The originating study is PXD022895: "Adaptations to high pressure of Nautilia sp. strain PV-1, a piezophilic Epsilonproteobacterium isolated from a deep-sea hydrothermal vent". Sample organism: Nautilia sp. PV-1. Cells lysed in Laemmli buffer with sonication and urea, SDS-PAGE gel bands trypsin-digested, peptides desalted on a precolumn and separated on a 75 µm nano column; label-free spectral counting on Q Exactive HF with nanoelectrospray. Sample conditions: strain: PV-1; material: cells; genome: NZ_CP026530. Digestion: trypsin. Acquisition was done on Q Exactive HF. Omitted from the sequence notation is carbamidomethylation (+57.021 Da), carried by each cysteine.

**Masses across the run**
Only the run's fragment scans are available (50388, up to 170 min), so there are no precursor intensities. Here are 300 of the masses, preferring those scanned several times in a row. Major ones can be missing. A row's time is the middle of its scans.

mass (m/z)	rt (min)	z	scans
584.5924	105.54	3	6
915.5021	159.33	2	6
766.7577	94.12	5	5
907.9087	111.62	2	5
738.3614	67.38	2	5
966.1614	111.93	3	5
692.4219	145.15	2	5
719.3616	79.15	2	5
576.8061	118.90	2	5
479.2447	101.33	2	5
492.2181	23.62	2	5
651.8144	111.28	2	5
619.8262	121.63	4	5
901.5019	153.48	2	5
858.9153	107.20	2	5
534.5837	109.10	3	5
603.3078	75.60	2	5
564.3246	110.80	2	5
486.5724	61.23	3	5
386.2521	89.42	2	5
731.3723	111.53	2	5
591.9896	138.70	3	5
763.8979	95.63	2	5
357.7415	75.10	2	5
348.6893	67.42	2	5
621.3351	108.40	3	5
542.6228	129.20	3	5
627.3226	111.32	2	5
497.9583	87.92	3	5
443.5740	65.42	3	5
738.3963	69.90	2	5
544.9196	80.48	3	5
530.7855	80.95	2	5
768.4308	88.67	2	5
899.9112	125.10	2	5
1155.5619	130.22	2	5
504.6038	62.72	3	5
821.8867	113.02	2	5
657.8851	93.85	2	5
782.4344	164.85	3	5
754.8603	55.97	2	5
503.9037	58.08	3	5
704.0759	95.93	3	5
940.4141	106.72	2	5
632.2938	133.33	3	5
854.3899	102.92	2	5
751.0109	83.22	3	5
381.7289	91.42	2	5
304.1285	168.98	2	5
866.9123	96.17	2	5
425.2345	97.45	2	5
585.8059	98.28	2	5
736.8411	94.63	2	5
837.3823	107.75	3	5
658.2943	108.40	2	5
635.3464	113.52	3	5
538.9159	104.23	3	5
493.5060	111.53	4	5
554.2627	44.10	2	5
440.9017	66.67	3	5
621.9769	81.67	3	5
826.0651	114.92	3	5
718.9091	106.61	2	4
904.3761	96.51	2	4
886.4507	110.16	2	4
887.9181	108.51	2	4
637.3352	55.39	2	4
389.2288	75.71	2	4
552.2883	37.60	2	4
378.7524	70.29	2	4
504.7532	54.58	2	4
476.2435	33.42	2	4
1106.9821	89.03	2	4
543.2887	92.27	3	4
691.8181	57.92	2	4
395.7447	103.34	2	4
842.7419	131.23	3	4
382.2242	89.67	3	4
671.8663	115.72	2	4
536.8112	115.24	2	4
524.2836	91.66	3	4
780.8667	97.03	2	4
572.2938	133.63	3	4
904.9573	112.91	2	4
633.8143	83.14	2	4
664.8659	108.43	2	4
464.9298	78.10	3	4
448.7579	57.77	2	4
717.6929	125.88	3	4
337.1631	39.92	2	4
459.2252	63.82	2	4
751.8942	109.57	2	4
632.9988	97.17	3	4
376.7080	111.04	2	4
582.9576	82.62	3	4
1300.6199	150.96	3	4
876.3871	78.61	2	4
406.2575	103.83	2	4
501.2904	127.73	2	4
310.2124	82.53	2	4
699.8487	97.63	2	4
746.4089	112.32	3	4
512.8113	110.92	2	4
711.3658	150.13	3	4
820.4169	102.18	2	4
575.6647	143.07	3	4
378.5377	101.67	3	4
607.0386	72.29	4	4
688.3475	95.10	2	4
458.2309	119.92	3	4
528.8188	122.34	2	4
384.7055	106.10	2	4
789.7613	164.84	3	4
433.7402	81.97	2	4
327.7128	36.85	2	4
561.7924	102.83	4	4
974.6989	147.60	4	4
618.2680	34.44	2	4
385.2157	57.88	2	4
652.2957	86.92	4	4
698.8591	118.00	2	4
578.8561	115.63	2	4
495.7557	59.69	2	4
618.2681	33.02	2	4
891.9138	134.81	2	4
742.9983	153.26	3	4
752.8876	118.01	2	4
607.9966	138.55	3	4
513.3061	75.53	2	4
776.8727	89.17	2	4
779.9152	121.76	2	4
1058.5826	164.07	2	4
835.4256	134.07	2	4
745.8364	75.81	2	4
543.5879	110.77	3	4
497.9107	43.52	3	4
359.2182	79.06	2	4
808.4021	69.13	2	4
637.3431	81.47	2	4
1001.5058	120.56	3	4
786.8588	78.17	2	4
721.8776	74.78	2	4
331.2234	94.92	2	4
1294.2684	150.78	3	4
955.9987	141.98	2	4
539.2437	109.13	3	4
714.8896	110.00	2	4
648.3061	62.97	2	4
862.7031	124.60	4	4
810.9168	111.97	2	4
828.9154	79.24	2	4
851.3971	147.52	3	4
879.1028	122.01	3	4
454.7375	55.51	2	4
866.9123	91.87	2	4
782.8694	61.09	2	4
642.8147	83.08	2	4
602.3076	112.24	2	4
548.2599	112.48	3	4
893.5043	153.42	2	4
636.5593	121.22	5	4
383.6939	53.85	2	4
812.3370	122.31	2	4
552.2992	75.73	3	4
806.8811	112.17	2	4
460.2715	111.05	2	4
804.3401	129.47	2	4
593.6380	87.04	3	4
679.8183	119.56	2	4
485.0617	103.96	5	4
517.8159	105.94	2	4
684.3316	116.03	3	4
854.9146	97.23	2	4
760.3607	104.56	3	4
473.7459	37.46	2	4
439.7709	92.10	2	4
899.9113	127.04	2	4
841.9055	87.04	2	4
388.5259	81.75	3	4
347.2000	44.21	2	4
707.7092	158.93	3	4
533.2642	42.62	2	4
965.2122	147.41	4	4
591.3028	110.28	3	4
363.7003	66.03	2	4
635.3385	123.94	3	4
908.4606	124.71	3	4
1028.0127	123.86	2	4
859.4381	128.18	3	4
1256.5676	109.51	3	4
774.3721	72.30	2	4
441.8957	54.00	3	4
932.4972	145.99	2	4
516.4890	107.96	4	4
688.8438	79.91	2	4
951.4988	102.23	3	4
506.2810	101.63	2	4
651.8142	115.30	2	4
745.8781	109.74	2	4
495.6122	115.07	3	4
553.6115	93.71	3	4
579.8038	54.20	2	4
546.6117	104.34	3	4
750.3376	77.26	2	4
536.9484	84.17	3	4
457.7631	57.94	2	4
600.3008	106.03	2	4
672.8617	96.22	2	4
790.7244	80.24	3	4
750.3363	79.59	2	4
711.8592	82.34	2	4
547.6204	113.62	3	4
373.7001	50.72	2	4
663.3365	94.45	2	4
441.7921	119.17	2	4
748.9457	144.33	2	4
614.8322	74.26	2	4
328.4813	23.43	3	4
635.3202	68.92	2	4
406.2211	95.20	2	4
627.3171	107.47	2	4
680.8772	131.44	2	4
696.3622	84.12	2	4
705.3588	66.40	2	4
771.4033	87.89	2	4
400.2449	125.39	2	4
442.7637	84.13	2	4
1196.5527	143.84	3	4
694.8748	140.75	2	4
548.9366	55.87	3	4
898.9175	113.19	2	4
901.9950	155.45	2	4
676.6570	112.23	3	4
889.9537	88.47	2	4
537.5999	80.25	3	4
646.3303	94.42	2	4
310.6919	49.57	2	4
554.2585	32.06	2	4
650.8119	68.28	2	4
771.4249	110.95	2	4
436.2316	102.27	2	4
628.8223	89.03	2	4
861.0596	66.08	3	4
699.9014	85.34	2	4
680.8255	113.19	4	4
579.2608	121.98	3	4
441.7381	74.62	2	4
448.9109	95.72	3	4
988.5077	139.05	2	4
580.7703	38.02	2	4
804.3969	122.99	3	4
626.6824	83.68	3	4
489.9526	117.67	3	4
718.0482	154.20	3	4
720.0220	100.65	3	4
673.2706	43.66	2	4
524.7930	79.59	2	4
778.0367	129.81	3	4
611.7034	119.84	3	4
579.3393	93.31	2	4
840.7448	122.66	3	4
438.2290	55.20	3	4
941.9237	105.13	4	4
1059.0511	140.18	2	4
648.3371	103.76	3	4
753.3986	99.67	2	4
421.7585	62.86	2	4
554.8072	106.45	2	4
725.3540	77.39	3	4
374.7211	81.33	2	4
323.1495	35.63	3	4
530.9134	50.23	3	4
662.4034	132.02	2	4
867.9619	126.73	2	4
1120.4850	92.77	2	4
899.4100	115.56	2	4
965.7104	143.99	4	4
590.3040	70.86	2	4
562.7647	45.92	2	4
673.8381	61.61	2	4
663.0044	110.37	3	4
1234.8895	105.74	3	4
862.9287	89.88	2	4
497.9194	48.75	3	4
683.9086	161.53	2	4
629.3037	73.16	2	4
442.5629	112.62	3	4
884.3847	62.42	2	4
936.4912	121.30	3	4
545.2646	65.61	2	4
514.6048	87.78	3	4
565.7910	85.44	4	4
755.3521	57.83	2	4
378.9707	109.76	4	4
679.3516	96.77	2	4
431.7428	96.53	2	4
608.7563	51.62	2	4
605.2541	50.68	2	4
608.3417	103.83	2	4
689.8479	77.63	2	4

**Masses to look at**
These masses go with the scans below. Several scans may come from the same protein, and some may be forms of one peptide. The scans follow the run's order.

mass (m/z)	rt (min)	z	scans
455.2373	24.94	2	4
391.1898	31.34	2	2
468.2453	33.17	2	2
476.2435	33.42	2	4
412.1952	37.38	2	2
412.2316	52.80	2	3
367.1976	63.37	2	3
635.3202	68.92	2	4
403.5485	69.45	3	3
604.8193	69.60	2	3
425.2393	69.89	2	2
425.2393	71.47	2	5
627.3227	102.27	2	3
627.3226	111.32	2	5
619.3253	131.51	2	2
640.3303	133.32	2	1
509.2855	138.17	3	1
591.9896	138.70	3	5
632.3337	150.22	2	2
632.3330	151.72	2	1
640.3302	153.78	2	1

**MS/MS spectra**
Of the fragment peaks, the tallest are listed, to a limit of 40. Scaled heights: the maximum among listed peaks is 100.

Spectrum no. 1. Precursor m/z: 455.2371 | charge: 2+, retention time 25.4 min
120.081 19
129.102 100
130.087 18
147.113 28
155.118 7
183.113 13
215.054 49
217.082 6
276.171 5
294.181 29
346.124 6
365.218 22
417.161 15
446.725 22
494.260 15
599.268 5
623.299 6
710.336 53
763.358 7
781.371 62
Putative peptide: KASEEAFK
Est. probability: 0.99
Alternative assignments: none found
Source protein: Quinone-reactive Ni/Fe-hydrogenase large chain (NAMH_0575, B9L8N3, Nautilia profundicola)
Fragment matches: 147.11 -> y1, 294.18 -> y2, 365.22 -> y3, 494.26 -> y4, 623.30 -> y5, 710.34 -> y6, 781.37 -> y7, 763.36 -> b7, 129.10 -> y1-H2O, 130.09 -> y1-NH3, 276.17 -> y2-H2O, 183.11 -> b2-NH3, 599.27 -> b6-NH3, 446.73 -> p-NH3²⁺, 217.08 -> SE internal, 346.12 -> SEE internal, 417.16 -> ASEE internal, 120.08 -> imm(F)

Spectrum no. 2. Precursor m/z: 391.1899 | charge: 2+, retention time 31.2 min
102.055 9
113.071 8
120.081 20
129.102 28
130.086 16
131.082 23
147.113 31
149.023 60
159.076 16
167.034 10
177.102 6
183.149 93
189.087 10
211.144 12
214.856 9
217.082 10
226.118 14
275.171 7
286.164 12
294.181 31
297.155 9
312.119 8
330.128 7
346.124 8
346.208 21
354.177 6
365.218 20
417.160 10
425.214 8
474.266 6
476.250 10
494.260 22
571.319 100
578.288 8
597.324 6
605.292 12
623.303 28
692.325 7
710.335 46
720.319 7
Relative to scan 1, this peptide measures about 128.09 Da lighter. The peaks in common include that scan's y1, y2, y3, y4, y5 and y6.
Putative peptide: ASEEAFK
Est. probability: 0.99
Alternative assignments: none found
Source protein: Quinone-reactive Ni/Fe-hydrogenase large chain (NAMH_0575, B9L8N3, Nautilia profundicola)
Fragment matches: 147.11 -> y1, 294.18 -> y2, 365.22 -> y3, 494.26 -> y4, 623.30 -> y5, 710.34 -> y6, 159.08 -> b2, 417.16 -> b4, 129.10 -> y1-H2O, 130.09 -> y1-NH3, 476.25 -> y4-H2O, 605.29 -> y5-H2O, 692.33 -> y6-H2O, 131.08 -> a2, 312.12 -> EEA-H2O internal, 330.13 -> EEA internal, 346.12 -> SEE internal, 102.06 -> imm(E), 120.08 -> imm(F)

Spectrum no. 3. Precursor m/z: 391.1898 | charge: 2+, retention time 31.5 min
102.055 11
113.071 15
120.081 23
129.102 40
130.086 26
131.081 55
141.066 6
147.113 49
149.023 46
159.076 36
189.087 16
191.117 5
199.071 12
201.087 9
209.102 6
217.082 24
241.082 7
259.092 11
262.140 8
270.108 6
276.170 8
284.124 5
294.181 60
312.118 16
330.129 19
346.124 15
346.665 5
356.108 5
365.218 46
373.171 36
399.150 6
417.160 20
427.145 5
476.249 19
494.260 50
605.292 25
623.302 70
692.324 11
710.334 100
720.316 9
Same precursor as scan 2 and at about the same time. Recurring here: scan 2's b2, b4, y1, y2, y3, y4, y5 and y6.
Putative peptide: ASEEAFK
Est. probability: 0.99
Alternative assignments: none found
Source protein: Quinone-reactive Ni/Fe-hydrogenase large chain (NAMH_0575, B9L8N3, Nautilia profundicola)
Fragment matches: 147.11 -> y1, 294.18 -> y2, 365.22 -> y3, 494.26 -> y4, 623.30 -> y5, 710.33 -> y6, 159.08 -> b2, 417.16 -> b4, 129.10 -> y1-H2O, 130.09 -> y1-NH3, 276.17 -> y2-H2O, 476.25 -> y4-H2O, 605.29 -> y5-H2O, 692.32 -> y6-H2O, 346.67 -> y6-H2O²⁺, 141.07 -> b2-H2O, 270.11 -> b3-H2O, 399.15 -> b4-H2O, 131.08 -> a2, 189.09 -> SE-CO internal, 199.07 -> SE-H2O internal, 201.09 -> EA internal, 217.08 -> SE internal, 241.08 -> EE-H2O internal, 259.09 -> EE internal, 312.12 -> EEA-H2O internal, 330.13 -> EEA internal, 346.12 -> SEE internal, 102.06 -> imm(E), 120.08 -> imm(F)

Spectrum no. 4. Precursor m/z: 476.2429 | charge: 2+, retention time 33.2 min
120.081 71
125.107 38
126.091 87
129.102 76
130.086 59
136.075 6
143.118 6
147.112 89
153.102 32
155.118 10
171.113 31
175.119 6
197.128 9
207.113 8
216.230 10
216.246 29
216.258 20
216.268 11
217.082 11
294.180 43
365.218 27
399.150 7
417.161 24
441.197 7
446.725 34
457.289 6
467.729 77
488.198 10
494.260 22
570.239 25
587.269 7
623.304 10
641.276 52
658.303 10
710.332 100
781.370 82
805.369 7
Relative to scan 1, this peptide measures about 42.01 Da heavier. Shared peaks include that scan's y1, y2, y3, y4, y5, y6 and y7. Shifted by that mass: scan 1's b7 to 805.37.
Putative peptide: (ac)-KASEEAFK
Est. probability: 0.90
Alternative assignments: none found
Source protein: Quinone-reactive Ni/Fe-hydrogenase large chain (NAMH_0575, B9L8N3, Nautilia profundicola)
Fragment matches: 147.11 -> y1, 294.18 -> y2, 365.22 -> y3, 494.26 -> y4, 623.30 -> y5, 710.33 -> y6, 781.37 -> y7, 171.11 -> b1, 587.27 -> b5, 658.30 -> b6, 805.37 -> b7, 129.10 -> y1-H2O, 130.09 -> y1-NH3, 441.20 -> b4-NH3, 570.24 -> b5-NH3, 641.28 -> b6-NH3, 143.12 -> a1, 467.73 -> p-NH3²⁺, 217.08 -> SE internal, 417.16 -> ASEE internal, 120.08 -> imm(F)

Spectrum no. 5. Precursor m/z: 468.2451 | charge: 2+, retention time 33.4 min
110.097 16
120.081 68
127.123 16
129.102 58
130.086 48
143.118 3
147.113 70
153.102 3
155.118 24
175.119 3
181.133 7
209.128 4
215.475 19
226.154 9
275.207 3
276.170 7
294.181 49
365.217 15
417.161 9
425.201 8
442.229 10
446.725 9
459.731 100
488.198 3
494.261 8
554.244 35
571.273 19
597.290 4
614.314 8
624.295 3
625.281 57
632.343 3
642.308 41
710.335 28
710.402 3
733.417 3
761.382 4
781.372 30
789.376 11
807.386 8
Compared with scan 1, the neutral mass is about 26.02 Da heavier. The peaks in common include that scan's y1, y2, y3, y4, y6 and y7. Moved by the same mass: that scan's b7 to 789.38.
Putative peptide: (+26)-KASEEAFK
Est. probability: 0.90
Alternative assignments: none found
Source protein: Quinone-reactive Ni/Fe-hydrogenase large chain (NAMH_0575, B9L8N3, Nautilia profundicola)
Fragment matches: 147.11 -> y1, 294.18 -> y2, 365.22 -> y3, 494.26 -> y4, 710.34 -> y6, 781.37 -> y7, 155.12 -> b1, 226.15 -> b2, 442.23 -> b4, 571.27 -> b5, 642.31 -> b6, 789.38 -> b7, 129.10 -> y1-H2O, 130.09 -> y1-NH3, 276.17 -> y2-H2O, 209.13 -> b2-NH3, 425.20 -> b4-NH3, 554.24 -> b5-NH3, 624.30 -> b6-H2O, 625.28 -> b6-NH3, 127.12 -> a1, 614.31 -> a6, 761.38 -> a7, 459.73 -> p-NH3²⁺, 417.16 -> ASEE internal, 120.08 -> imm(F)

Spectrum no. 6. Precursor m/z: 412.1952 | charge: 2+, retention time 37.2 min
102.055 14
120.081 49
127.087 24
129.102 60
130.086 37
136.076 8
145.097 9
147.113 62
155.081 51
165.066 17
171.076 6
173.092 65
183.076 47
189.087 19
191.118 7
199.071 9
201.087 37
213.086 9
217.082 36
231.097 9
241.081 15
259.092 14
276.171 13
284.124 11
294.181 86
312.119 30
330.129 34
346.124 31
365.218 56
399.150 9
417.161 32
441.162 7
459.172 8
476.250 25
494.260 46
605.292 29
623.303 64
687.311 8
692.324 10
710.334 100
Against scan 2, this peptide measures about 42.01 Da heavier. Recurring here: that scan's y1, y2, y3, y4, y5 and y6. Moved by the same mass: that scan's b2 to 201.09, b4 to 459.17.
Putative peptide: (ac)-ASEEAFK
Est. probability: 0.90
Alternative assignments: none found
Source protein: Quinone-reactive Ni/Fe-hydrogenase large chain (NAMH_0575, B9L8N3, Nautilia profundicola)
Fragment matches: 147.11 -> y1, 294.18 -> y2, 365.22 -> y3, 494.26 -> y4, 623.30 -> y5, 710.33 -> y6, 201.09 -> b2, 330.13 -> b3, 459.17 -> b4, 129.10 -> y1-H2O, 130.09 -> y1-NH3, 276.17 -> y2-H2O, 476.25 -> y4-H2O, 605.29 -> y5-H2O, 692.32 -> y6-H2O, 183.08 -> b2-H2O, 312.12 -> b3-H2O, 441.16 -> b4-H2O, 173.09 -> a2, 189.09 -> SE-CO internal, 199.07 -> SE-H2O internal, 217.08 -> SE internal, 231.10 -> EE-CO internal, 241.08 -> EE-H2O internal, 259.09 -> EE internal, 346.12 -> SEE internal, 417.16 -> SEEA internal, 102.06 -> imm(E), 120.08 -> imm(F)

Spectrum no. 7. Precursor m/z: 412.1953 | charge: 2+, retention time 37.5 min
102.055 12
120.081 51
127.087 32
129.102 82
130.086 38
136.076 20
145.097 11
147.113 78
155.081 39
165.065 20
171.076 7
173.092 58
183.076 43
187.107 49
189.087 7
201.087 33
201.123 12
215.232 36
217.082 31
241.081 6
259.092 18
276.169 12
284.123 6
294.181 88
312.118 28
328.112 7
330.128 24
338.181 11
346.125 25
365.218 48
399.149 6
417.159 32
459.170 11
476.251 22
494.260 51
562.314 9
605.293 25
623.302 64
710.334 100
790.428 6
Same precursor as scan 6 and at about the same time. Shared peaks include scan 6's b3, b4, y1, y2, y3, y4, y5 and y6.
Putative peptide: (ac)-ASEEAFK
Est. probability: 0.90
Alternative assignments: none found
Source protein: Quinone-reactive Ni/Fe-hydrogenase large chain (NAMH_0575, B9L8N3, Nautilia profundicola)
Fragment matches: 147.11 -> y1, 294.18 -> y2, 365.22 -> y3, 494.26 -> y4, 623.30 -> y5, 710.33 -> y6, 201.09 -> b2, 330.13 -> b3, 459.17 -> b4, 129.10 -> y1-H2O, 130.09 -> y1-NH3, 276.17 -> y2-H2O, 476.25 -> y4-H2O, 605.29 -> y5-H2O, 183.08 -> b2-H2O, 312.12 -> b3-H2O, 173.09 -> a2, 189.09 -> SE-CO internal, 217.08 -> SE internal, 241.08 -> EE-H2O internal, 259.09 -> EE internal, 328.11 -> SEE-H2O internal, 346.13 -> SEE internal, 417.16 -> SEEA internal, 102.06 -> imm(E), 120.08 -> imm(F)

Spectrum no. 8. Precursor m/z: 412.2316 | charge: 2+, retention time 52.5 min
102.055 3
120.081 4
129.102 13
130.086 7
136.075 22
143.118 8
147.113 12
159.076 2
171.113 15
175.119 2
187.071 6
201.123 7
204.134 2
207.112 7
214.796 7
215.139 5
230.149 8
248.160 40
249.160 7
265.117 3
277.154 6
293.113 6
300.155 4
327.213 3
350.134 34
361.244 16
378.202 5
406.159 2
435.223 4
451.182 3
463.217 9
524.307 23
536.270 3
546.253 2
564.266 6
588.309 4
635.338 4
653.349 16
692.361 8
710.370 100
Putative peptide: LGEYLTK
Est. probability: 0.99
Alternative assignments: none found
Source protein: Quinone-reactive Ni/Fe-hydrogenase large chain (NAMH_0575, B9L8N3, Nautilia profundicola)
Fragment matches: 147.11 -> y1, 248.16 -> y2, 361.24 -> y3, 524.31 -> y4, 653.35 -> y5, 710.37 -> y6, 171.11 -> b2, 300.16 -> b3, 463.22 -> b4, 129.10 -> y1-H2O, 130.09 -> y1-NH3, 230.15 -> y2-H2O, 635.34 -> y5-H2O, 692.36 -> y6-H2O, 143.12 -> a2, 435.22 -> a4, 159.08 -> GE-CO internal, 187.07 -> GE internal, 215.14 -> LT internal, 249.16 -> YL-CO internal, 265.12 -> EY-CO internal, 277.15 -> YL internal, 293.11 -> EY internal, 350.13 -> GEY internal, 378.20 -> YLT internal, 102.06 -> imm(E), 136.08 -> imm(Y)

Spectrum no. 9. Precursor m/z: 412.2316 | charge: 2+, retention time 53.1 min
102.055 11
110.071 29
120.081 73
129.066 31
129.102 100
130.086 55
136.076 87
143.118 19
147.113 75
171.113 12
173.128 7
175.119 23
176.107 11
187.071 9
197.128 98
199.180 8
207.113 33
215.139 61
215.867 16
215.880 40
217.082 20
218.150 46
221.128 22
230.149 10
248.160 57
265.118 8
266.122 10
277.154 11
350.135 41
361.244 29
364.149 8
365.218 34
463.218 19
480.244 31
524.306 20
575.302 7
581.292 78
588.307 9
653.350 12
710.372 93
Same precursor as scan 8. Recurring here: that scan's b2, b4, y1, y2, y3, y4, y5 and y6.
Putative peptide: LGEYLTK
Est. probability: 0.99
Alternative assignments: none found
Source protein: Quinone-reactive Ni/Fe-hydrogenase large chain (NAMH_0575, B9L8N3, Nautilia profundicola)
Fragment matches: 147.11 -> y1, 248.16 -> y2, 361.24 -> y3, 524.31 -> y4, 653.35 -> y5, 710.37 -> y6, 171.11 -> b2, 463.22 -> b4, 129.10 -> y1-H2O, 130.09 -> y1-NH3, 230.15 -> y2-H2O, 143.12 -> a2, 350.14 -> GEY internal, 102.06 -> imm(E), 136.08 -> imm(Y)

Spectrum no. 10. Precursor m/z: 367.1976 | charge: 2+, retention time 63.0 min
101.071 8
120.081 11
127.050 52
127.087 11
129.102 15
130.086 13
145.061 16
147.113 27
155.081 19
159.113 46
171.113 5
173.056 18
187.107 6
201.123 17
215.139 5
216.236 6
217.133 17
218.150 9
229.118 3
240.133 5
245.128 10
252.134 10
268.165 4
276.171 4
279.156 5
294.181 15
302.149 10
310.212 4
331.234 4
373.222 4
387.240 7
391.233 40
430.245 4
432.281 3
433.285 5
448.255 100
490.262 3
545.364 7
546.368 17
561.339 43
Putative peptide: GDLGPFK
Est. probability: 0.99
Alternative assignments: none found
Source protein: Quinone-reactive Ni/Fe-hydrogenase large chain (NAMH_0575, B9L8N3, Nautilia profundicola)
Fragment matches: 147.11 -> y1, 294.18 -> y2, 391.23 -> y3, 448.26 -> y4, 561.34 -> y5, 173.06 -> b2, 129.10 -> y1-H2O, 130.09 -> y1-NH3, 276.17 -> y2-H2O, 373.22 -> y3-H2O, 430.25 -> y4-H2O, 145.06 -> a2, 127.09 -> GP-CO internal, 155.08 -> GP internal, 171.11 -> LG internal, 201.12 -> DL-CO internal, 217.13 -> PF-CO internal, 229.12 -> DL internal, 245.13 -> PF internal, 268.17 -> LGP internal, 302.15 -> GPF internal, 120.08 -> imm(F)

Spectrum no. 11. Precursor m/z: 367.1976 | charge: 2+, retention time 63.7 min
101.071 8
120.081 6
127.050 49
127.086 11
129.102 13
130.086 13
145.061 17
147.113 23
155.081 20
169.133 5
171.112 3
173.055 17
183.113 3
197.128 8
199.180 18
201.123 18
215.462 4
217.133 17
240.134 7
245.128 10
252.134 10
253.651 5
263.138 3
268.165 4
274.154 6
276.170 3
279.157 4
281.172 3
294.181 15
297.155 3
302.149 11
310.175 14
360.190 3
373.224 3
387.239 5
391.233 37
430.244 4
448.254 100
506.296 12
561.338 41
Same precursor as scan 10. Recurring here: that scan's b2, y1, y2, y3, y4 and y5.
Putative peptide: GDLGPFK
Est. probability: 0.99
Alternative assignments: none found
Source protein: Quinone-reactive Ni/Fe-hydrogenase large chain (NAMH_0575, B9L8N3, Nautilia profundicola)
Fragment matches: 147.11 -> y1, 294.18 -> y2, 391.23 -> y3, 448.25 -> y4, 561.34 -> y5, 281.17 -> y5²⁺, 173.06 -> b2, 129.10 -> y1-H2O, 130.09 -> y1-NH3, 276.17 -> y2-H2O, 373.22 -> y3-H2O, 430.24 -> y4-H2O, 145.06 -> a2, 127.09 -> GP-CO internal, 155.08 -> GP internal, 171.11 -> LG internal, 217.13 -> PF-CO internal, 245.13 -> PF internal, 268.17 -> LGP internal, 302.15 -> GPF internal, 120.08 -> imm(F)

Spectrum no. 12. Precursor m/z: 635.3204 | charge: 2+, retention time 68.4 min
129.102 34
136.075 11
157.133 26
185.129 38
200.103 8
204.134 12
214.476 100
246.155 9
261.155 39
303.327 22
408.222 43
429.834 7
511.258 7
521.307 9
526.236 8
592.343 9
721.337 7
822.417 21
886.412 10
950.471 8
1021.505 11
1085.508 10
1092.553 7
Putative peptide: IAAQM(ox)M(ox)AIFGGK
Est. probability: 0.99
Alternative assignments: none found
Source protein: Quinone-reactive Ni/Fe-hydrogenase large chain (NAMH_0575, B9L8N3, Nautilia profundicola)
Fragment matches: 204.13 -> y2, 261.16 -> y3, 408.22 -> y4, 521.31 -> y5, 592.34 -> y6, 886.41 -> y8, 1085.51 -> y10, 185.13 -> b2, 129.10 -> y1-H2O, 822.42 -> y8-CH4SO, 950.47 -> y9-CH4SO, 1021.51 -> y10-CH4SO, 1092.55 -> y11-CH4SO, 157.13 -> a2, 200.10 -> AQ internal

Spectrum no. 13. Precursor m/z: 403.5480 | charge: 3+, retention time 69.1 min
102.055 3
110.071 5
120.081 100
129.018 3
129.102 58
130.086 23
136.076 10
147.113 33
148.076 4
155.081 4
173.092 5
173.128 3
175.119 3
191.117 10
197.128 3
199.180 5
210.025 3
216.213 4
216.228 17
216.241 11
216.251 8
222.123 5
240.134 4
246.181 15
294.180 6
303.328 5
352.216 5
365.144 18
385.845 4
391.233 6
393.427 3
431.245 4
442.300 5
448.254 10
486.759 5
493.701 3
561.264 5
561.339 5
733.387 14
Against scan 10, the neutral mass is about 475.24 Da heavier. Recurring here: that scan's y1, y2, y3, y4 and y5.
Putative peptide: FAEKGDLGPFK
Est. probability: 0.99
Alternative assignments: none found
Source protein: Quinone-reactive Ni/Fe-hydrogenase large chain (NAMH_0575, B9L8N3, Nautilia profundicola)
Fragment matches: 147.11 -> y1, 294.18 -> y2, 391.23 -> y3, 448.25 -> y4, 561.34 -> y5, 733.39 -> y7, 431.25 -> y8²⁺, 129.10 -> y1-H2O, 130.09 -> y1-NH3, 486.76 -> y9-H2O²⁺, 191.12 -> a2, 155.08 -> GP internal, 102.06 -> imm(E), 120.08 -> imm(F)

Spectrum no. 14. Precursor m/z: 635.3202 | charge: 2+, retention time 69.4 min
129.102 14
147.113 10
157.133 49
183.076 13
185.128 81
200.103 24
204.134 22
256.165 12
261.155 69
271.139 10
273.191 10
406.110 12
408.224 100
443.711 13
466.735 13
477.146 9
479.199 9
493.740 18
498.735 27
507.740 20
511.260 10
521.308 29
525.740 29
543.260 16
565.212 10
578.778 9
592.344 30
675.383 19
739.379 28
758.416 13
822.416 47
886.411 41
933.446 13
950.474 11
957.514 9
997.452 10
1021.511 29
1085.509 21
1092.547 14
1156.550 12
Same precursor as scan 12. Recurring here: that scan's b2, y2, y3, y4, y5, y6, y8 and y10.
Putative peptide: IAAQM(ox)M(ox)AIFGGK
Est. probability: 0.99
Alternative assignments: none found
Source protein: Quinone-reactive Ni/Fe-hydrogenase large chain (NAMH_0575, B9L8N3, Nautilia profundicola)
Fragment matches: 147.11 -> y1, 204.13 -> y2, 261.16 -> y3, 408.22 -> y4, 521.31 -> y5, 592.34 -> y6, 739.38 -> y7, 886.41 -> y8, 443.71 -> y8²⁺, 507.74 -> y9²⁺, 1085.51 -> y10, 543.26 -> y10²⁺, 1156.55 -> y11, 578.78 -> y11²⁺, 185.13 -> b2, 256.17 -> b3, 129.10 -> y1-H2O, 675.38 -> y7-CH4SO, 822.42 -> y8-CH4SO, 950.47 -> y9-CH4SO, 997.45 -> y9-NH3, 1021.51 -> y10-CH4SO, 511.26 -> y10-CH4SO²⁺, 1092.55 -> y11-CH4SO, 157.13 -> a2, 200.10 -> AQ internal, 271.14 -> AAQ internal, 479.20 -> M(ox)M(ox)AI internal

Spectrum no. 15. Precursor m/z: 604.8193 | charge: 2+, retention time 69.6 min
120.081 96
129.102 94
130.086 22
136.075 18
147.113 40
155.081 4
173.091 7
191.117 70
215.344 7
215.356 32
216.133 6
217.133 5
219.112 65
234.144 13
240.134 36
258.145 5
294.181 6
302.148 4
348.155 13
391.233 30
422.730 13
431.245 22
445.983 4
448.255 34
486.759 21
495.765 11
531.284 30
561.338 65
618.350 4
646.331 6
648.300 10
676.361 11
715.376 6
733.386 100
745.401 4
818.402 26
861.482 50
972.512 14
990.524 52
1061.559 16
Same neutral mass as scan 13, in a different charge state. The peaks in common include that scan's y1, y2, y3, y4, y5, y7 and y8²⁺.
Putative peptide: FAEKGDLGPFK
Est. probability: 0.99
Alternative assignments: none found
Source protein: Quinone-reactive Ni/Fe-hydrogenase large chain (NAMH_0575, B9L8N3, Nautilia profundicola)
Fragment matches: 147.11 -> y1, 294.18 -> y2, 391.23 -> y3, 448.26 -> y4, 561.34 -> y5, 676.36 -> y6, 733.39 -> y7, 861.48 -> y8, 431.25 -> y8²⁺, 990.52 -> y9, 495.77 -> y9²⁺, 1061.56 -> y10, 531.28 -> y10²⁺, 219.11 -> b2, 348.16 -> b3, 648.30 -> b6, 818.40 -> b8, 129.10 -> y1-H2O, 130.09 -> y1-NH3, 715.38 -> y7-H2O, 422.73 -> y8-NH3²⁺, 972.51 -> y9-H2O, 486.76 -> y9-H2O²⁺, 191.12 -> a2, 155.08 -> GP internal, 240.13 -> EK-H2O internal, 258.15 -> EK internal, 302.15 -> GPF internal, 120.08 -> imm(F)

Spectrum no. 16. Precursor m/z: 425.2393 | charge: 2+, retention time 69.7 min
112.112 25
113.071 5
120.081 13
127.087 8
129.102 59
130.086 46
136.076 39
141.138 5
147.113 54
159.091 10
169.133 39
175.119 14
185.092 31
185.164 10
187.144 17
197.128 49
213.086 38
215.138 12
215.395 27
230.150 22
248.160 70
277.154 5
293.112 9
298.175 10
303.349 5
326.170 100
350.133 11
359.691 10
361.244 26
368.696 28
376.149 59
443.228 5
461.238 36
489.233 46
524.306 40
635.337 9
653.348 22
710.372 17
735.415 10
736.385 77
Compared with scan 8, this peptide measures about 26.02 Da heavier. Recurring here: scan 8's y1, y2, y3, y4, y5 and y6. Moved by the same mass: that scan's b2 to 197.13, b3 to 326.17, b4 to 489.23.
Putative peptide: (+26)-LGEYLTK
Est. probability: 0.85
Alternative assignments: none found
Source protein: Quinone-reactive Ni/Fe-hydrogenase large chain (NAMH_0575, B9L8N3, Nautilia profundicola)
Fragment matches: 147.11 -> y1, 248.16 -> y2, 361.24 -> y3, 524.31 -> y4, 653.35 -> y5, 710.37 -> y6, 197.13 -> b2, 326.17 -> b3, 489.23 -> b4, 129.10 -> y1-H2O, 130.09 -> y1-NH3, 230.15 -> y2-H2O, 635.34 -> y5-H2O, 112.11 -> a1, 169.13 -> a2, 298.18 -> a3, 461.24 -> a4, 187.14 -> LT-CO internal, 215.14 -> LT internal, 277.15 -> YL internal, 293.11 -> EY internal, 350.13 -> GEY internal, 136.08 -> imm(Y)

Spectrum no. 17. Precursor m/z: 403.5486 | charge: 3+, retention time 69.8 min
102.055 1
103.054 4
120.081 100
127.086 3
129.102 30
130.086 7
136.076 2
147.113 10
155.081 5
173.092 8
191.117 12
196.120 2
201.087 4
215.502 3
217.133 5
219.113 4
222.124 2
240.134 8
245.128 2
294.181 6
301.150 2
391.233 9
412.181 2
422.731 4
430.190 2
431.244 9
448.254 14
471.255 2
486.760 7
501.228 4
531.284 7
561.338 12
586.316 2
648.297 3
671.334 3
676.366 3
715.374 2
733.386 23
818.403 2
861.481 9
Same neutral mass as scan 15, at another charge and at about the same time. Shared peaks include that scan's y3, y4, y5, y6, y7, y8, y8²⁺ and y10²⁺.
Putative peptide: FAEKGDLGPFK
Est. probability: 0.99
Alternative assignments: none found
Source protein: Quinone-reactive Ni/Fe-hydrogenase large chain (NAMH_0575, B9L8N3, Nautilia profundicola)
Fragment matches: 147.11 -> y1, 294.18 -> y2, 391.23 -> y3, 196.12 -> y3²⁺, 448.25 -> y4, 561.34 -> y5, 676.37 -> y6, 733.39 -> y7, 861.48 -> y8, 431.24 -> y8²⁺, 531.28 -> y10²⁺, 219.11 -> b2, 648.30 -> b6, 818.40 -> b8, 129.10 -> y1-H2O, 130.09 -> y1-NH3, 715.37 -> y7-H2O, 422.73 -> y8-NH3²⁺, 486.76 -> y9-H2O²⁺, 191.12 -> a2, 127.09 -> GP-CO internal, 155.08 -> GP internal, 173.09 -> AE-CO internal, 201.09 -> AE internal, 217.13 -> PF-CO internal, 245.13 -> PF internal, 301.15 -> KGD internal, 430.19 -> EKGD internal, 102.06 -> imm(E), 120.08 -> imm(F)

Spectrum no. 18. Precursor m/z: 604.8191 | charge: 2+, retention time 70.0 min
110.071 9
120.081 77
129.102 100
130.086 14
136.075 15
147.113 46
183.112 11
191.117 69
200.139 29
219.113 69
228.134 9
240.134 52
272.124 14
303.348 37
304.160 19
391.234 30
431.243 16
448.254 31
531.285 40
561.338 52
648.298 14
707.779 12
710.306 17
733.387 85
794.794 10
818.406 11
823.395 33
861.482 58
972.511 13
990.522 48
Same neutral mass as scan 17, at another charge and at about the same time. Recurring here: that scan's y1, y3, y4, y5, y7, y8, y8²⁺ and y10²⁺.
Putative peptide: FAEKGDLGPFK
Est. probability: 0.99
Alternative assignments: none found
Source protein: Quinone-reactive Ni/Fe-hydrogenase large chain (NAMH_0575, B9L8N3, Nautilia profundicola)
Fragment matches: 147.11 -> y1, 391.23 -> y3, 448.25 -> y4, 561.34 -> y5, 733.39 -> y7, 861.48 -> y8, 431.24 -> y8²⁺, 990.52 -> y9, 531.29 -> y10²⁺, 219.11 -> b2, 648.30 -> b6, 818.41 -> b8, 129.10 -> y1-H2O, 130.09 -> y1-NH3, 972.51 -> y9-H2O, 191.12 -> a2, 120.08 -> imm(F)

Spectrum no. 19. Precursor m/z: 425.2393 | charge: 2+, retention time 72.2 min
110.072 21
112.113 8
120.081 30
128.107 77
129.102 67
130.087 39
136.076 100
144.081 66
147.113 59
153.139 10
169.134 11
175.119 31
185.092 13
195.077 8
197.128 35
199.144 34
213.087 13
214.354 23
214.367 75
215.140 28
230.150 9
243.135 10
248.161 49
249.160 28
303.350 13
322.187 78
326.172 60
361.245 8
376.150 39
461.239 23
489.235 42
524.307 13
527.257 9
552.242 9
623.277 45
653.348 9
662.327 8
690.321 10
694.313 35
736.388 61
The same precursor as scan 16, but 2 min later. Recurring here: that scan's b2, b3, b4, y1, y2, y3, y4 and y5.
Putative peptide: (+26)-LGEYLTK
Est. probability: 0.80
Alternative assignments: none found
Source protein: Quinone-reactive Ni/Fe-hydrogenase large chain (NAMH_0575, B9L8N3, Nautilia profundicola), if the peptide is right
Fragment matches: 147.11 -> y1, 248.16 -> y2, 361.25 -> y3, 524.31 -> y4, 653.35 -> y5, 197.13 -> b2, 326.17 -> b3, 489.24 -> b4, 129.10 -> y1-H2O, 130.09 -> y1-NH3, 230.15 -> y2-H2O, 112.11 -> a1, 169.13 -> a2, 461.24 -> a4, 136.08 -> imm(Y)

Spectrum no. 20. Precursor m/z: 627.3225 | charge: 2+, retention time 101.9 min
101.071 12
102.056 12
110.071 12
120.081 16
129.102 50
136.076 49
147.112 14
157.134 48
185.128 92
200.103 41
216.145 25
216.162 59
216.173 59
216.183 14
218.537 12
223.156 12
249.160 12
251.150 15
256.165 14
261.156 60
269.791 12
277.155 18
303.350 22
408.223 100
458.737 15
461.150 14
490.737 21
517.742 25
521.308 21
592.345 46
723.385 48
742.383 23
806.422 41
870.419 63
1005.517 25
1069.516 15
Compared with scan 14, this peptide measures about 16.00 Da lighter. Shared peaks include that scan's b2, b3, y1, y3, y4, y5 and y6. Moved by the same mass: scan 14's y7 to 723.39, y8 to 870.42, y10 to 1069.52.
Putative peptide: IAAQM(ox)MAIFGGK
Est. probability: 0.98
Alternative assignments: none found
Source protein: Quinone-reactive Ni/Fe-hydrogenase large chain (NAMH_0575, B9L8N3, Nautilia profundicola)
Fragment matches: 147.11 -> y1, 261.16 -> y3, 408.22 -> y4, 521.31 -> y5, 592.35 -> y6, 723.39 -> y7, 870.42 -> y8, 1069.52 -> y10, 185.13 -> b2, 256.17 -> b3, 129.10 -> y1-H2O, 806.42 -> y8-CH4SO, 1005.52 -> y10-CH4SO, 157.13 -> a2, 200.10 -> AQ internal, 101.07 -> imm(Q), 120.08 -> imm(F)

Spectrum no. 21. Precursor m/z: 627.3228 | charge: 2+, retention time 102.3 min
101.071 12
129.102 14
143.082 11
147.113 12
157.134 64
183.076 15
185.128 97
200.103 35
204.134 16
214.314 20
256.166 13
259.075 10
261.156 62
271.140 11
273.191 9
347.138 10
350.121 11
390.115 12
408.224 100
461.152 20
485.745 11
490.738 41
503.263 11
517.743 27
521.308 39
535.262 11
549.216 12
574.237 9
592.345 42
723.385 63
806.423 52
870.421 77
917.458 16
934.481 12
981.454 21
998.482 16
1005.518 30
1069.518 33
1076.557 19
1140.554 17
Same precursor as scan 20 and at about the same time. Recurring here: scan 20's y1, y3, y4, y5, y6, y7, y8 and y10.
Putative peptide: IAAQM(ox)MAIFGGK
Est. probability: 0.95
Alternative assignments: none found
Source protein: Quinone-reactive Ni/Fe-hydrogenase large chain (NAMH_0575, B9L8N3, Nautilia profundicola)
Fragment matches: 147.11 -> y1, 204.13 -> y2, 261.16 -> y3, 408.22 -> y4, 521.31 -> y5, 592.35 -> y6, 723.39 -> y7, 870.42 -> y8, 998.48 -> y9, 1069.52 -> y10, 535.26 -> y10²⁺, 1140.55 -> y11, 185.13 -> b2, 256.17 -> b3, 129.10 -> y1-H2O, 806.42 -> y8-CH4SO, 934.48 -> y9-CH4SO, 981.45 -> y9-NH3, 1005.52 -> y10-CH4SO, 503.26 -> y10-CH4SO²⁺, 1076.56 -> y11-CH4SO, 157.13 -> a2, 143.08 -> AA internal, 200.10 -> AQ internal, 271.14 -> AAQ internal, 347.14 -> AQM(ox) internal, 350.12 -> M(ox)MA internal, 101.07 -> imm(Q)

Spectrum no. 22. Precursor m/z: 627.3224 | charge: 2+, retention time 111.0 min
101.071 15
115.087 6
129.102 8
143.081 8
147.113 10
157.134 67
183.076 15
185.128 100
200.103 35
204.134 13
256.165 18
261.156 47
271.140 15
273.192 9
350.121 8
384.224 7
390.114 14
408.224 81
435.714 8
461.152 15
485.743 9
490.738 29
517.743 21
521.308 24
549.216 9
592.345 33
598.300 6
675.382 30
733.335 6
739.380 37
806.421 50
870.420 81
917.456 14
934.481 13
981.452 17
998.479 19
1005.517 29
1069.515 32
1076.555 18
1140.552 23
The same precursor as scan 20, but 9 min later. A modification may sit on another residue here, which would move the fragments between the two sites. The peaks in common include that scan's b3, y1, y3, y4, y5, y6, y8 and y10.
Putative peptide: IAAQMM(ox)AIFGGK
Est. probability: 0.98
Alternative assignments: none found
Source protein: Quinone-reactive Ni/Fe-hydrogenase large chain (NAMH_0575, B9L8N3, Nautilia profundicola)
Fragment matches: 147.11 -> y1, 204.13 -> y2, 261.16 -> y3, 408.22 -> y4, 521.31 -> y5, 592.35 -> y6, 739.38 -> y7, 870.42 -> y8, 435.71 -> y8²⁺, 998.48 -> y9, 1069.52 -> y10, 1140.55 -> y11, 185.13 -> b2, 256.17 -> b3, 384.22 -> b4, 733.34 -> b7, 129.10 -> y1-H2O, 675.38 -> y7-CH4SO, 806.42 -> y8-CH4SO, 934.48 -> y9-CH4SO, 981.45 -> y9-NH3, 1005.52 -> y10-CH4SO, 1076.56 -> y11-CH4SO, 598.30 -> b6-CH4SO, 157.13 -> a2, 115.09 -> AA-CO internal, 143.08 -> AA internal, 200.10 -> AQ internal, 271.14 -> AAQ internal, 350.12 -> MM(ox)A internal, 101.07 -> imm(Q)

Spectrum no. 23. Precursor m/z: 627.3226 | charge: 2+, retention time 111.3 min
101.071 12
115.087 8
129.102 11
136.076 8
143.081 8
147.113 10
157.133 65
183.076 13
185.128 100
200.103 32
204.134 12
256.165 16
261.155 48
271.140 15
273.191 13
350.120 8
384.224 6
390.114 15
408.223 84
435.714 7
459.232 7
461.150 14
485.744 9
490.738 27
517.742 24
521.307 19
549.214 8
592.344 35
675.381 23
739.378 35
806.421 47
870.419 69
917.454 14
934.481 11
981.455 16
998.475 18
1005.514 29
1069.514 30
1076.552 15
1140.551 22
The same precursor as scan 20, but 9 min later. A modification may sit on another residue here, which would move the fragments between the two sites. Shared peaks include that scan's b3, y1, y3, y4, y5, y6, y8 and y10.
Putative peptide: IAAQMM(ox)AIFGGK
Est. probability: 0.99
Alternative assignments: none found
Source protein: Quinone-reactive Ni/Fe-hydrogenase large chain (NAMH_0575, B9L8N3, Nautilia profundicola)
Fragment matches: 147.11 -> y1, 204.13 -> y2, 261.16 -> y3, 408.22 -> y4, 521.31 -> y5, 592.34 -> y6, 739.38 -> y7, 870.42 -> y8, 435.71 -> y8²⁺, 998.48 -> y9, 1069.51 -> y10, 1140.55 -> y11, 185.13 -> b2, 256.17 -> b3, 384.22 -> b4, 129.10 -> y1-H2O, 675.38 -> y7-CH4SO, 806.42 -> y8-CH4SO, 934.48 -> y9-CH4SO, 981.46 -> y9-NH3, 1005.51 -> y10-CH4SO, 1076.55 -> y11-CH4SO, 157.13 -> a2, 115.09 -> AA-CO internal, 143.08 -> AA internal, 200.10 -> AQ internal, 271.14 -> AAQ internal, 350.12 -> MM(ox)A internal, 101.07 -> imm(Q)

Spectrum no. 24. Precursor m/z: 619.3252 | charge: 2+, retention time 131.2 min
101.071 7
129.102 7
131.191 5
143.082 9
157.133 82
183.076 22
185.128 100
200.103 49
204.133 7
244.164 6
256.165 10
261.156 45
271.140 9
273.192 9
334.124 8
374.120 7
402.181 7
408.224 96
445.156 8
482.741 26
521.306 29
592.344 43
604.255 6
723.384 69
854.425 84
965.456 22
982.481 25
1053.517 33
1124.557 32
Relative to scan 22, the neutral mass is about 15.99 Da lighter. Shared peaks include scan 22's b2, b3, y2, y3, y4, y5 and y6. Shifted by that mass: that scan's y7 to 723.38, y8 to 854.43, y9 to 982.48, y10 to 1053.52, y11 to 1124.56.
Putative peptide: IAAQMMAIFGGK
Est. probability: 0.99
Alternative assignments: none found
Source protein: Quinone-reactive Ni/Fe-hydrogenase large chain (NAMH_0575, B9L8N3, Nautilia profundicola)
Fragment matches: 204.13 -> y2, 261.16 -> y3, 408.22 -> y4, 521.31 -> y5, 592.34 -> y6, 723.38 -> y7, 854.43 -> y8, 982.48 -> y9, 1053.52 -> y10, 1124.56 -> y11, 185.13 -> b2, 256.17 -> b3, 129.10 -> y1-H2O, 965.46 -> y9-NH3, 157.13 -> a2, 143.08 -> AA internal, 200.10 -> AQ internal, 271.14 -> AAQ internal, 334.12 -> MMA internal, 402.18 -> AAQM internal, 101.07 -> imm(Q)

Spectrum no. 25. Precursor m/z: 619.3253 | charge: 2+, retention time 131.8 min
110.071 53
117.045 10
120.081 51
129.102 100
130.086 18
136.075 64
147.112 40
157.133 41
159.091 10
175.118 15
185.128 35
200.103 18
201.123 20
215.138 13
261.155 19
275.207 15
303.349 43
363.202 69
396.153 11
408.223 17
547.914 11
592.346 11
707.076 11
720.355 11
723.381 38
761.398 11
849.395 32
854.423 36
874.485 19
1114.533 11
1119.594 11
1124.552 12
Same precursor as scan 24. The peaks in common include scan 24's b2, y3, y4, y6, y7, y8 and y11.
Putative peptide: IAAQMMAIFGGK
Est. probability: 0.99
Alternative assignments: none found
Source protein: Quinone-reactive Ni/Fe-hydrogenase large chain (NAMH_0575, B9L8N3, Nautilia profundicola)
Fragment matches: 147.11 -> y1, 261.16 -> y3, 408.22 -> y4, 592.35 -> y6, 723.38 -> y7, 854.42 -> y8, 1124.55 -> y11, 185.13 -> b2, 129.10 -> y1-H2O, 130.09 -> y1-NH3, 157.13 -> a2, 120.08 -> imm(F)

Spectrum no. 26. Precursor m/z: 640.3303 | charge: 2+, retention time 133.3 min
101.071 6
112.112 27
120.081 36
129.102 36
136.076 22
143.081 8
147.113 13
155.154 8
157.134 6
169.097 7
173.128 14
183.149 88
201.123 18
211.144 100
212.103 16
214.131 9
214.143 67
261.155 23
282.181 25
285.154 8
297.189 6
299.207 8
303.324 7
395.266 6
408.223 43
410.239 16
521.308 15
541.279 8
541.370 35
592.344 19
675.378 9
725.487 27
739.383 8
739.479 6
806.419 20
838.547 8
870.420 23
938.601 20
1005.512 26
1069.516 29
Compared with scan 12, this peptide measures about 10.02 Da heavier. Recurring here: scan 12's y3, y4, y5 and y6.
Putative peptide: (+26)-IAAQMM(ox)AIFGGK
Est. probability: 0.85
Alternative assignments: none found
Source protein: Quinone-reactive Ni/Fe-hydrogenase large chain (NAMH_0575, B9L8N3, Nautilia profundicola)
Fragment matches: 147.11 -> y1, 261.16 -> y3, 408.22 -> y4, 521.31 -> y5, 592.34 -> y6, 739.38 -> y7, 870.42 -> y8, 1069.52 -> y10, 211.14 -> b2, 282.18 -> b3, 410.24 -> b4, 541.28 -> b5, 129.10 -> y1-H2O, 675.38 -> y7-CH4SO, 806.42 -> y8-CH4SO, 1005.51 -> y10-CH4SO, 112.11 -> a1, 183.15 -> a2, 143.08 -> AA internal, 101.07 -> imm(Q), 120.08 -> imm(F)

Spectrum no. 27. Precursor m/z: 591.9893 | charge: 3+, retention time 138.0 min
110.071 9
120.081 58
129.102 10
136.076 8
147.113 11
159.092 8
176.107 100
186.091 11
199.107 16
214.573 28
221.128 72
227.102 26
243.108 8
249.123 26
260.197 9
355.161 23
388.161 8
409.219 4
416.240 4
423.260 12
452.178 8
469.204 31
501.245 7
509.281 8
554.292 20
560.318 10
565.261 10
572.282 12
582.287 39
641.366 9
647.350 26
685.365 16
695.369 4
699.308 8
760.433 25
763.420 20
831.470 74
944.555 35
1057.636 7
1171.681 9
Putative peptide: FTPEQNLIALSHYLK
Est. probability: 0.99
Alternative assignments: none found
Source protein: Quinone-reactive Ni/Fe-hydrogenase large chain (NAMH_0575, B9L8N3, Nautilia profundicola)
Fragment matches: 147.11 -> y1, 260.20 -> y2, 423.26 -> y3, 560.32 -> y4, 647.35 -> y5, 760.43 -> y6, 831.47 -> y7, 416.24 -> y7²⁺, 944.56 -> y8, 1057.64 -> y9, 1171.68 -> y10, 763.42 -> y13²⁺, 509.28 -> y13³⁺, 249.12 -> b2, 129.10 -> y1-H2O, 641.37 -> y11-H2O²⁺, 699.31 -> b6-H2O, 221.13 -> a2, 199.11 -> TP internal, 227.10 -> PE internal, 243.11 -> QN internal, 355.16 -> PEQ internal, 388.16 -> SHY internal, 409.22 -> ALSH internal, 469.20 -> PEQN internal, 501.25 -> LSHY internal, 582.29 -> PEQNL internal, 695.37 -> PEQNLI internal, 110.07 -> imm(H), 120.08 -> imm(F), 136.08 -> imm(Y)

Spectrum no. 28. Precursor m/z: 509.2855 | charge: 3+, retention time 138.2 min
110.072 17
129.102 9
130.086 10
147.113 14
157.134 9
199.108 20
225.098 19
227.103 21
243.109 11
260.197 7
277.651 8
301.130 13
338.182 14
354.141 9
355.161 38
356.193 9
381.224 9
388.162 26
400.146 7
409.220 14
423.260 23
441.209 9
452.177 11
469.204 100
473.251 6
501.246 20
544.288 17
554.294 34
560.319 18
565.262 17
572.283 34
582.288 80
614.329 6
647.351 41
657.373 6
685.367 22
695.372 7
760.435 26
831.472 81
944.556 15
Compared with scan 27, this peptide measures about 248.11 Da lighter. Shared peaks include scan 27's y1, y2, y3, y4, y5, y6, y7 and y8.
Putative peptide: PEQNLIALSHYLK
Est. probability: 0.99
Alternative assignments: none found
Source protein: Quinone-reactive Ni/Fe-hydrogenase large chain (NAMH_0575, B9L8N3, Nautilia profundicola)
Fragment matches: 147.11 -> y1, 260.20 -> y2, 423.26 -> y3, 560.32 -> y4, 647.35 -> y5, 760.44 -> y6, 831.47 -> y7, 944.56 -> y8, 227.10 -> b2, 355.16 -> b3, 469.20 -> b4, 582.29 -> b5, 695.37 -> b6, 129.10 -> y1-H2O, 130.09 -> y1-NH3, 452.18 -> b4-NH3, 565.26 -> b5-NH3, 199.11 -> a2, 441.21 -> a4, 554.29 -> a5, 225.10 -> SH internal, 243.11 -> QN internal, 301.13 -> HY internal, 338.18 -> LSH internal, 356.19 -> QNL internal, 388.16 -> SHY internal, 409.22 -> ALSH internal, 501.25 -> LSHY internal, 110.07 -> imm(H)

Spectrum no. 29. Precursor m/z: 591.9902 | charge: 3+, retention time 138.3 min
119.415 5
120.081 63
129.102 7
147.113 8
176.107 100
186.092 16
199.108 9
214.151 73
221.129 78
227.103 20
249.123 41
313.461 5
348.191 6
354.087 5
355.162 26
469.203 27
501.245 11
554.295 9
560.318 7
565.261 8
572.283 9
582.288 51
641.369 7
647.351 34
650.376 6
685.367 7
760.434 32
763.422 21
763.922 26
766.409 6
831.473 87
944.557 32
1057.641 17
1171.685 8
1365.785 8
Same precursor as scan 27 and at about the same time. Shared peaks include scan 27's y4, y5, y6, y7, y8, y9, y10 and y13²⁺.
Putative peptide: FTPEQNLIALSHYLK
Est. probability: 0.99
Alternative assignments: none found
Source protein: Quinone-reactive Ni/Fe-hydrogenase large chain (NAMH_0575, B9L8N3, Nautilia profundicola)
Fragment matches: 147.11 -> y1, 560.32 -> y4, 647.35 -> y5, 760.43 -> y6, 831.47 -> y7, 944.56 -> y8, 1057.64 -> y9, 1171.69 -> y10, 650.38 -> y11²⁺, 763.42 -> y13²⁺, 249.12 -> b2, 129.10 -> y1-H2O, 641.37 -> y11-H2O²⁺, 221.13 -> a2, 199.11 -> TP internal, 227.10 -> PE internal, 355.16 -> PEQ internal, 469.20 -> PEQN internal, 501.25 -> LSHY internal, 582.29 -> PEQNL internal, 120.08 -> imm(F), 763.92 -> y13²⁺ iso1

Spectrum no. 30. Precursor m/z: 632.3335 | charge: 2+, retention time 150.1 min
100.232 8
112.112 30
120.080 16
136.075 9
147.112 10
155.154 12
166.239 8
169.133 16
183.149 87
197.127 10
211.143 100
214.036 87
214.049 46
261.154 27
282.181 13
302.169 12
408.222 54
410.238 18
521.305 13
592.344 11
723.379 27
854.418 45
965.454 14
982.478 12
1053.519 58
Relative to scan 26, the neutral mass is about 15.99 Da lighter. The peaks in common include scan 26's b2, b3, b4, y1, y3, y4, y5 and y6. Moved by the same mass: scan 26's y7 to 723.38, y8 to 854.42, y10 to 1053.52.
Putative peptide: (+26)-IAAQMMAIFGGK
Est. probability: 0.85
Alternative assignments: none found
Source protein: Quinone-reactive Ni/Fe-hydrogenase large chain (NAMH_0575, B9L8N3, Nautilia profundicola)
Fragment matches: 147.11 -> y1, 261.15 -> y3, 408.22 -> y4, 521.31 -> y5, 592.34 -> y6, 723.38 -> y7, 854.42 -> y8, 982.48 -> y9, 1053.52 -> y10, 211.14 -> b2, 282.18 -> b3, 410.24 -> b4, 965.45 -> y9-NH3, 112.11 -> a1, 183.15 -> a2, 120.08 -> imm(F)

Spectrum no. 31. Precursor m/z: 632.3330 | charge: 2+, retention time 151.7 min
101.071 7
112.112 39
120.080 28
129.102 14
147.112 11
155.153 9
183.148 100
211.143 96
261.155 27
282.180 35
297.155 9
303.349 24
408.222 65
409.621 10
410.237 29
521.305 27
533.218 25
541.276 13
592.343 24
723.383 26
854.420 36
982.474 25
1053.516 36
Same precursor as scan 30, but 2 min later. Shared peaks include scan 30's y3, y4, y5, y6, y7, y8, y9 and y10.
Putative peptide: (+26)-IAAQMMAIFGGK
Est. probability: 0.90
Alternative assignments: none found
Source protein: Quinone-reactive Ni/Fe-hydrogenase large chain (NAMH_0575, B9L8N3, Nautilia profundicola)
Fragment matches: 147.11 -> y1, 261.16 -> y3, 408.22 -> y4, 521.31 -> y5, 592.34 -> y6, 723.38 -> y7, 854.42 -> y8, 982.47 -> y9, 1053.52 -> y10, 211.14 -> b2, 282.18 -> b3, 410.24 -> b4, 541.28 -> b5, 129.10 -> y1-H2O, 112.11 -> a1, 183.15 -> a2, 101.07 -> imm(Q), 120.08 -> imm(F)

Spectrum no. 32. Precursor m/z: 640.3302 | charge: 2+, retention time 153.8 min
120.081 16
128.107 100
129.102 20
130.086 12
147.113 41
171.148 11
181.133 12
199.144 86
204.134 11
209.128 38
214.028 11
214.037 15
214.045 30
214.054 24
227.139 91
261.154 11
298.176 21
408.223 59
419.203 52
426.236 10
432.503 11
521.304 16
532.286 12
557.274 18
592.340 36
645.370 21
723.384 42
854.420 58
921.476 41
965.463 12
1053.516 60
Against scan 25, this peptide measures about 42.01 Da heavier. The peaks in common include that scan's y1, y3, y4, y6, y7 and y8. Shifted by that mass: that scan's b2 to 227.14.
Putative peptide: (ac)-IAAQMMAIFGGK
Est. probability: 0.85
Alternative assignments: none found
Source protein: Quinone-reactive Ni/Fe-hydrogenase large chain (NAMH_0575, B9L8N3, Nautilia profundicola)
Fragment matches: 147.11 -> y1, 204.13 -> y2, 261.15 -> y3, 408.22 -> y4, 521.30 -> y5, 592.34 -> y6, 723.38 -> y7, 854.42 -> y8, 1053.52 -> y10, 227.14 -> b2, 298.18 -> b3, 426.24 -> b4, 557.27 -> b5, 129.10 -> y1-H2O, 130.09 -> y1-NH3, 419.20 -> y8-NH3²⁺, 965.46 -> y9-NH3, 209.13 -> b2-H2O, 128.11 -> a1, 199.14 -> a2, 120.08 -> imm(F)

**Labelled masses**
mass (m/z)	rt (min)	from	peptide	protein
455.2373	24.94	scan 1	KASEEAFK	Quinone-reactive Ni/Fe-hydrogenase large chain (B9L8N3)
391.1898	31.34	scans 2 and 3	ASEEAFK	Quinone-reactive Ni/Fe-hydrogenase large chain (B9L8N3)
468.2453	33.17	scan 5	(+26)-KASEEAFK	Quinone-reactive Ni/Fe-hydrogenase large chain (B9L8N3)
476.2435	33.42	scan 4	(ac)-KASEEAFK	Quinone-reactive Ni/Fe-hydrogenase large chain (B9L8N3)
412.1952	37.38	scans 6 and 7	(ac)-ASEEAFK	Quinone-reactive Ni/Fe-hydrogenase large chain (B9L8N3)
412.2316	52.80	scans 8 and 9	LGEYLTK	Quinone-reactive Ni/Fe-hydrogenase large chain (B9L8N3)
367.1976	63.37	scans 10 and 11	GDLGPFK	Quinone-reactive Ni/Fe-hydrogenase large chain (B9L8N3)
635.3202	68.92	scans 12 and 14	IAAQM(ox)M(ox)AIFGGK	Quinone-reactive Ni/Fe-hydrogenase large chain (B9L8N3)
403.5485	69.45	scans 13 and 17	FAEKGDLGPFK	Quinone-reactive Ni/Fe-hydrogenase large chain (B9L8N3)
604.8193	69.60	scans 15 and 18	FAEKGDLGPFK	Quinone-reactive Ni/Fe-hydrogenase large chain (B9L8N3)
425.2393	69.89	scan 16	(+26)-LGEYLTK	Quinone-reactive Ni/Fe-hydrogenase large chain (B9L8N3)
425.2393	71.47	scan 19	(+26)-LGEYLTK (uncertain)	Quinone-reactive Ni/Fe-hydrogenase large chain (B9L8N3), if the peptide is right
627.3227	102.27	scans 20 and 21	IAAQM(ox)MAIFGGK	Quinone-reactive Ni/Fe-hydrogenase large chain (B9L8N3)
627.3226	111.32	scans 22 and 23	IAAQMM(ox)AIFGGK	Quinone-reactive Ni/Fe-hydrogenase large chain (B9L8N3)
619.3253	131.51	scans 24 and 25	IAAQMMAIFGGK	Quinone-reactive Ni/Fe-hydrogenase large chain (B9L8N3)
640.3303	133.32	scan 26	(+26)-IAAQMM(ox)AIFGGK	Quinone-reactive Ni/Fe-hydrogenase large chain (B9L8N3)
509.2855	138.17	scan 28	PEQNLIALSHYLK	Quinone-reactive Ni/Fe-hydrogenase large chain (B9L8N3)
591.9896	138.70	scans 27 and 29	FTPEQNLIALSHYLK	Quinone-reactive Ni/Fe-hydrogenase large chain (B9L8N3)
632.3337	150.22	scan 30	(+26)-IAAQMMAIFGGK	Quinone-reactive Ni/Fe-hydrogenase large chain (B9L8N3)
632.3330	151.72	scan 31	(+26)-IAAQMMAIFGGK	Quinone-reactive Ni/Fe-hydrogenase large chain (B9L8N3)
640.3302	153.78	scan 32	(ac)-IAAQMMAIFGGK	Quinone-reactive Ni/Fe-hydrogenase large chain (B9L8N3)

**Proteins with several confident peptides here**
- Scans 1, 2, 3, 4, 5, 6, 7, 8, 9, 10, 11, 12, 13, 14, 15, 16, 17, 18, 20, 21, 22, 23, 24, 25, 26, 27, 28, 29, 30, 31 and 32: 8 peptides of Quinone-reactive Ni/Fe-hydrogenase large chain (NAMH_0575, B9L8N3, Nautilia profundicola). These scans cover residues 130-137, 163-173, 184-198, 205-216 and 240-246 of its 579 residues. Scan 19 may belong here too.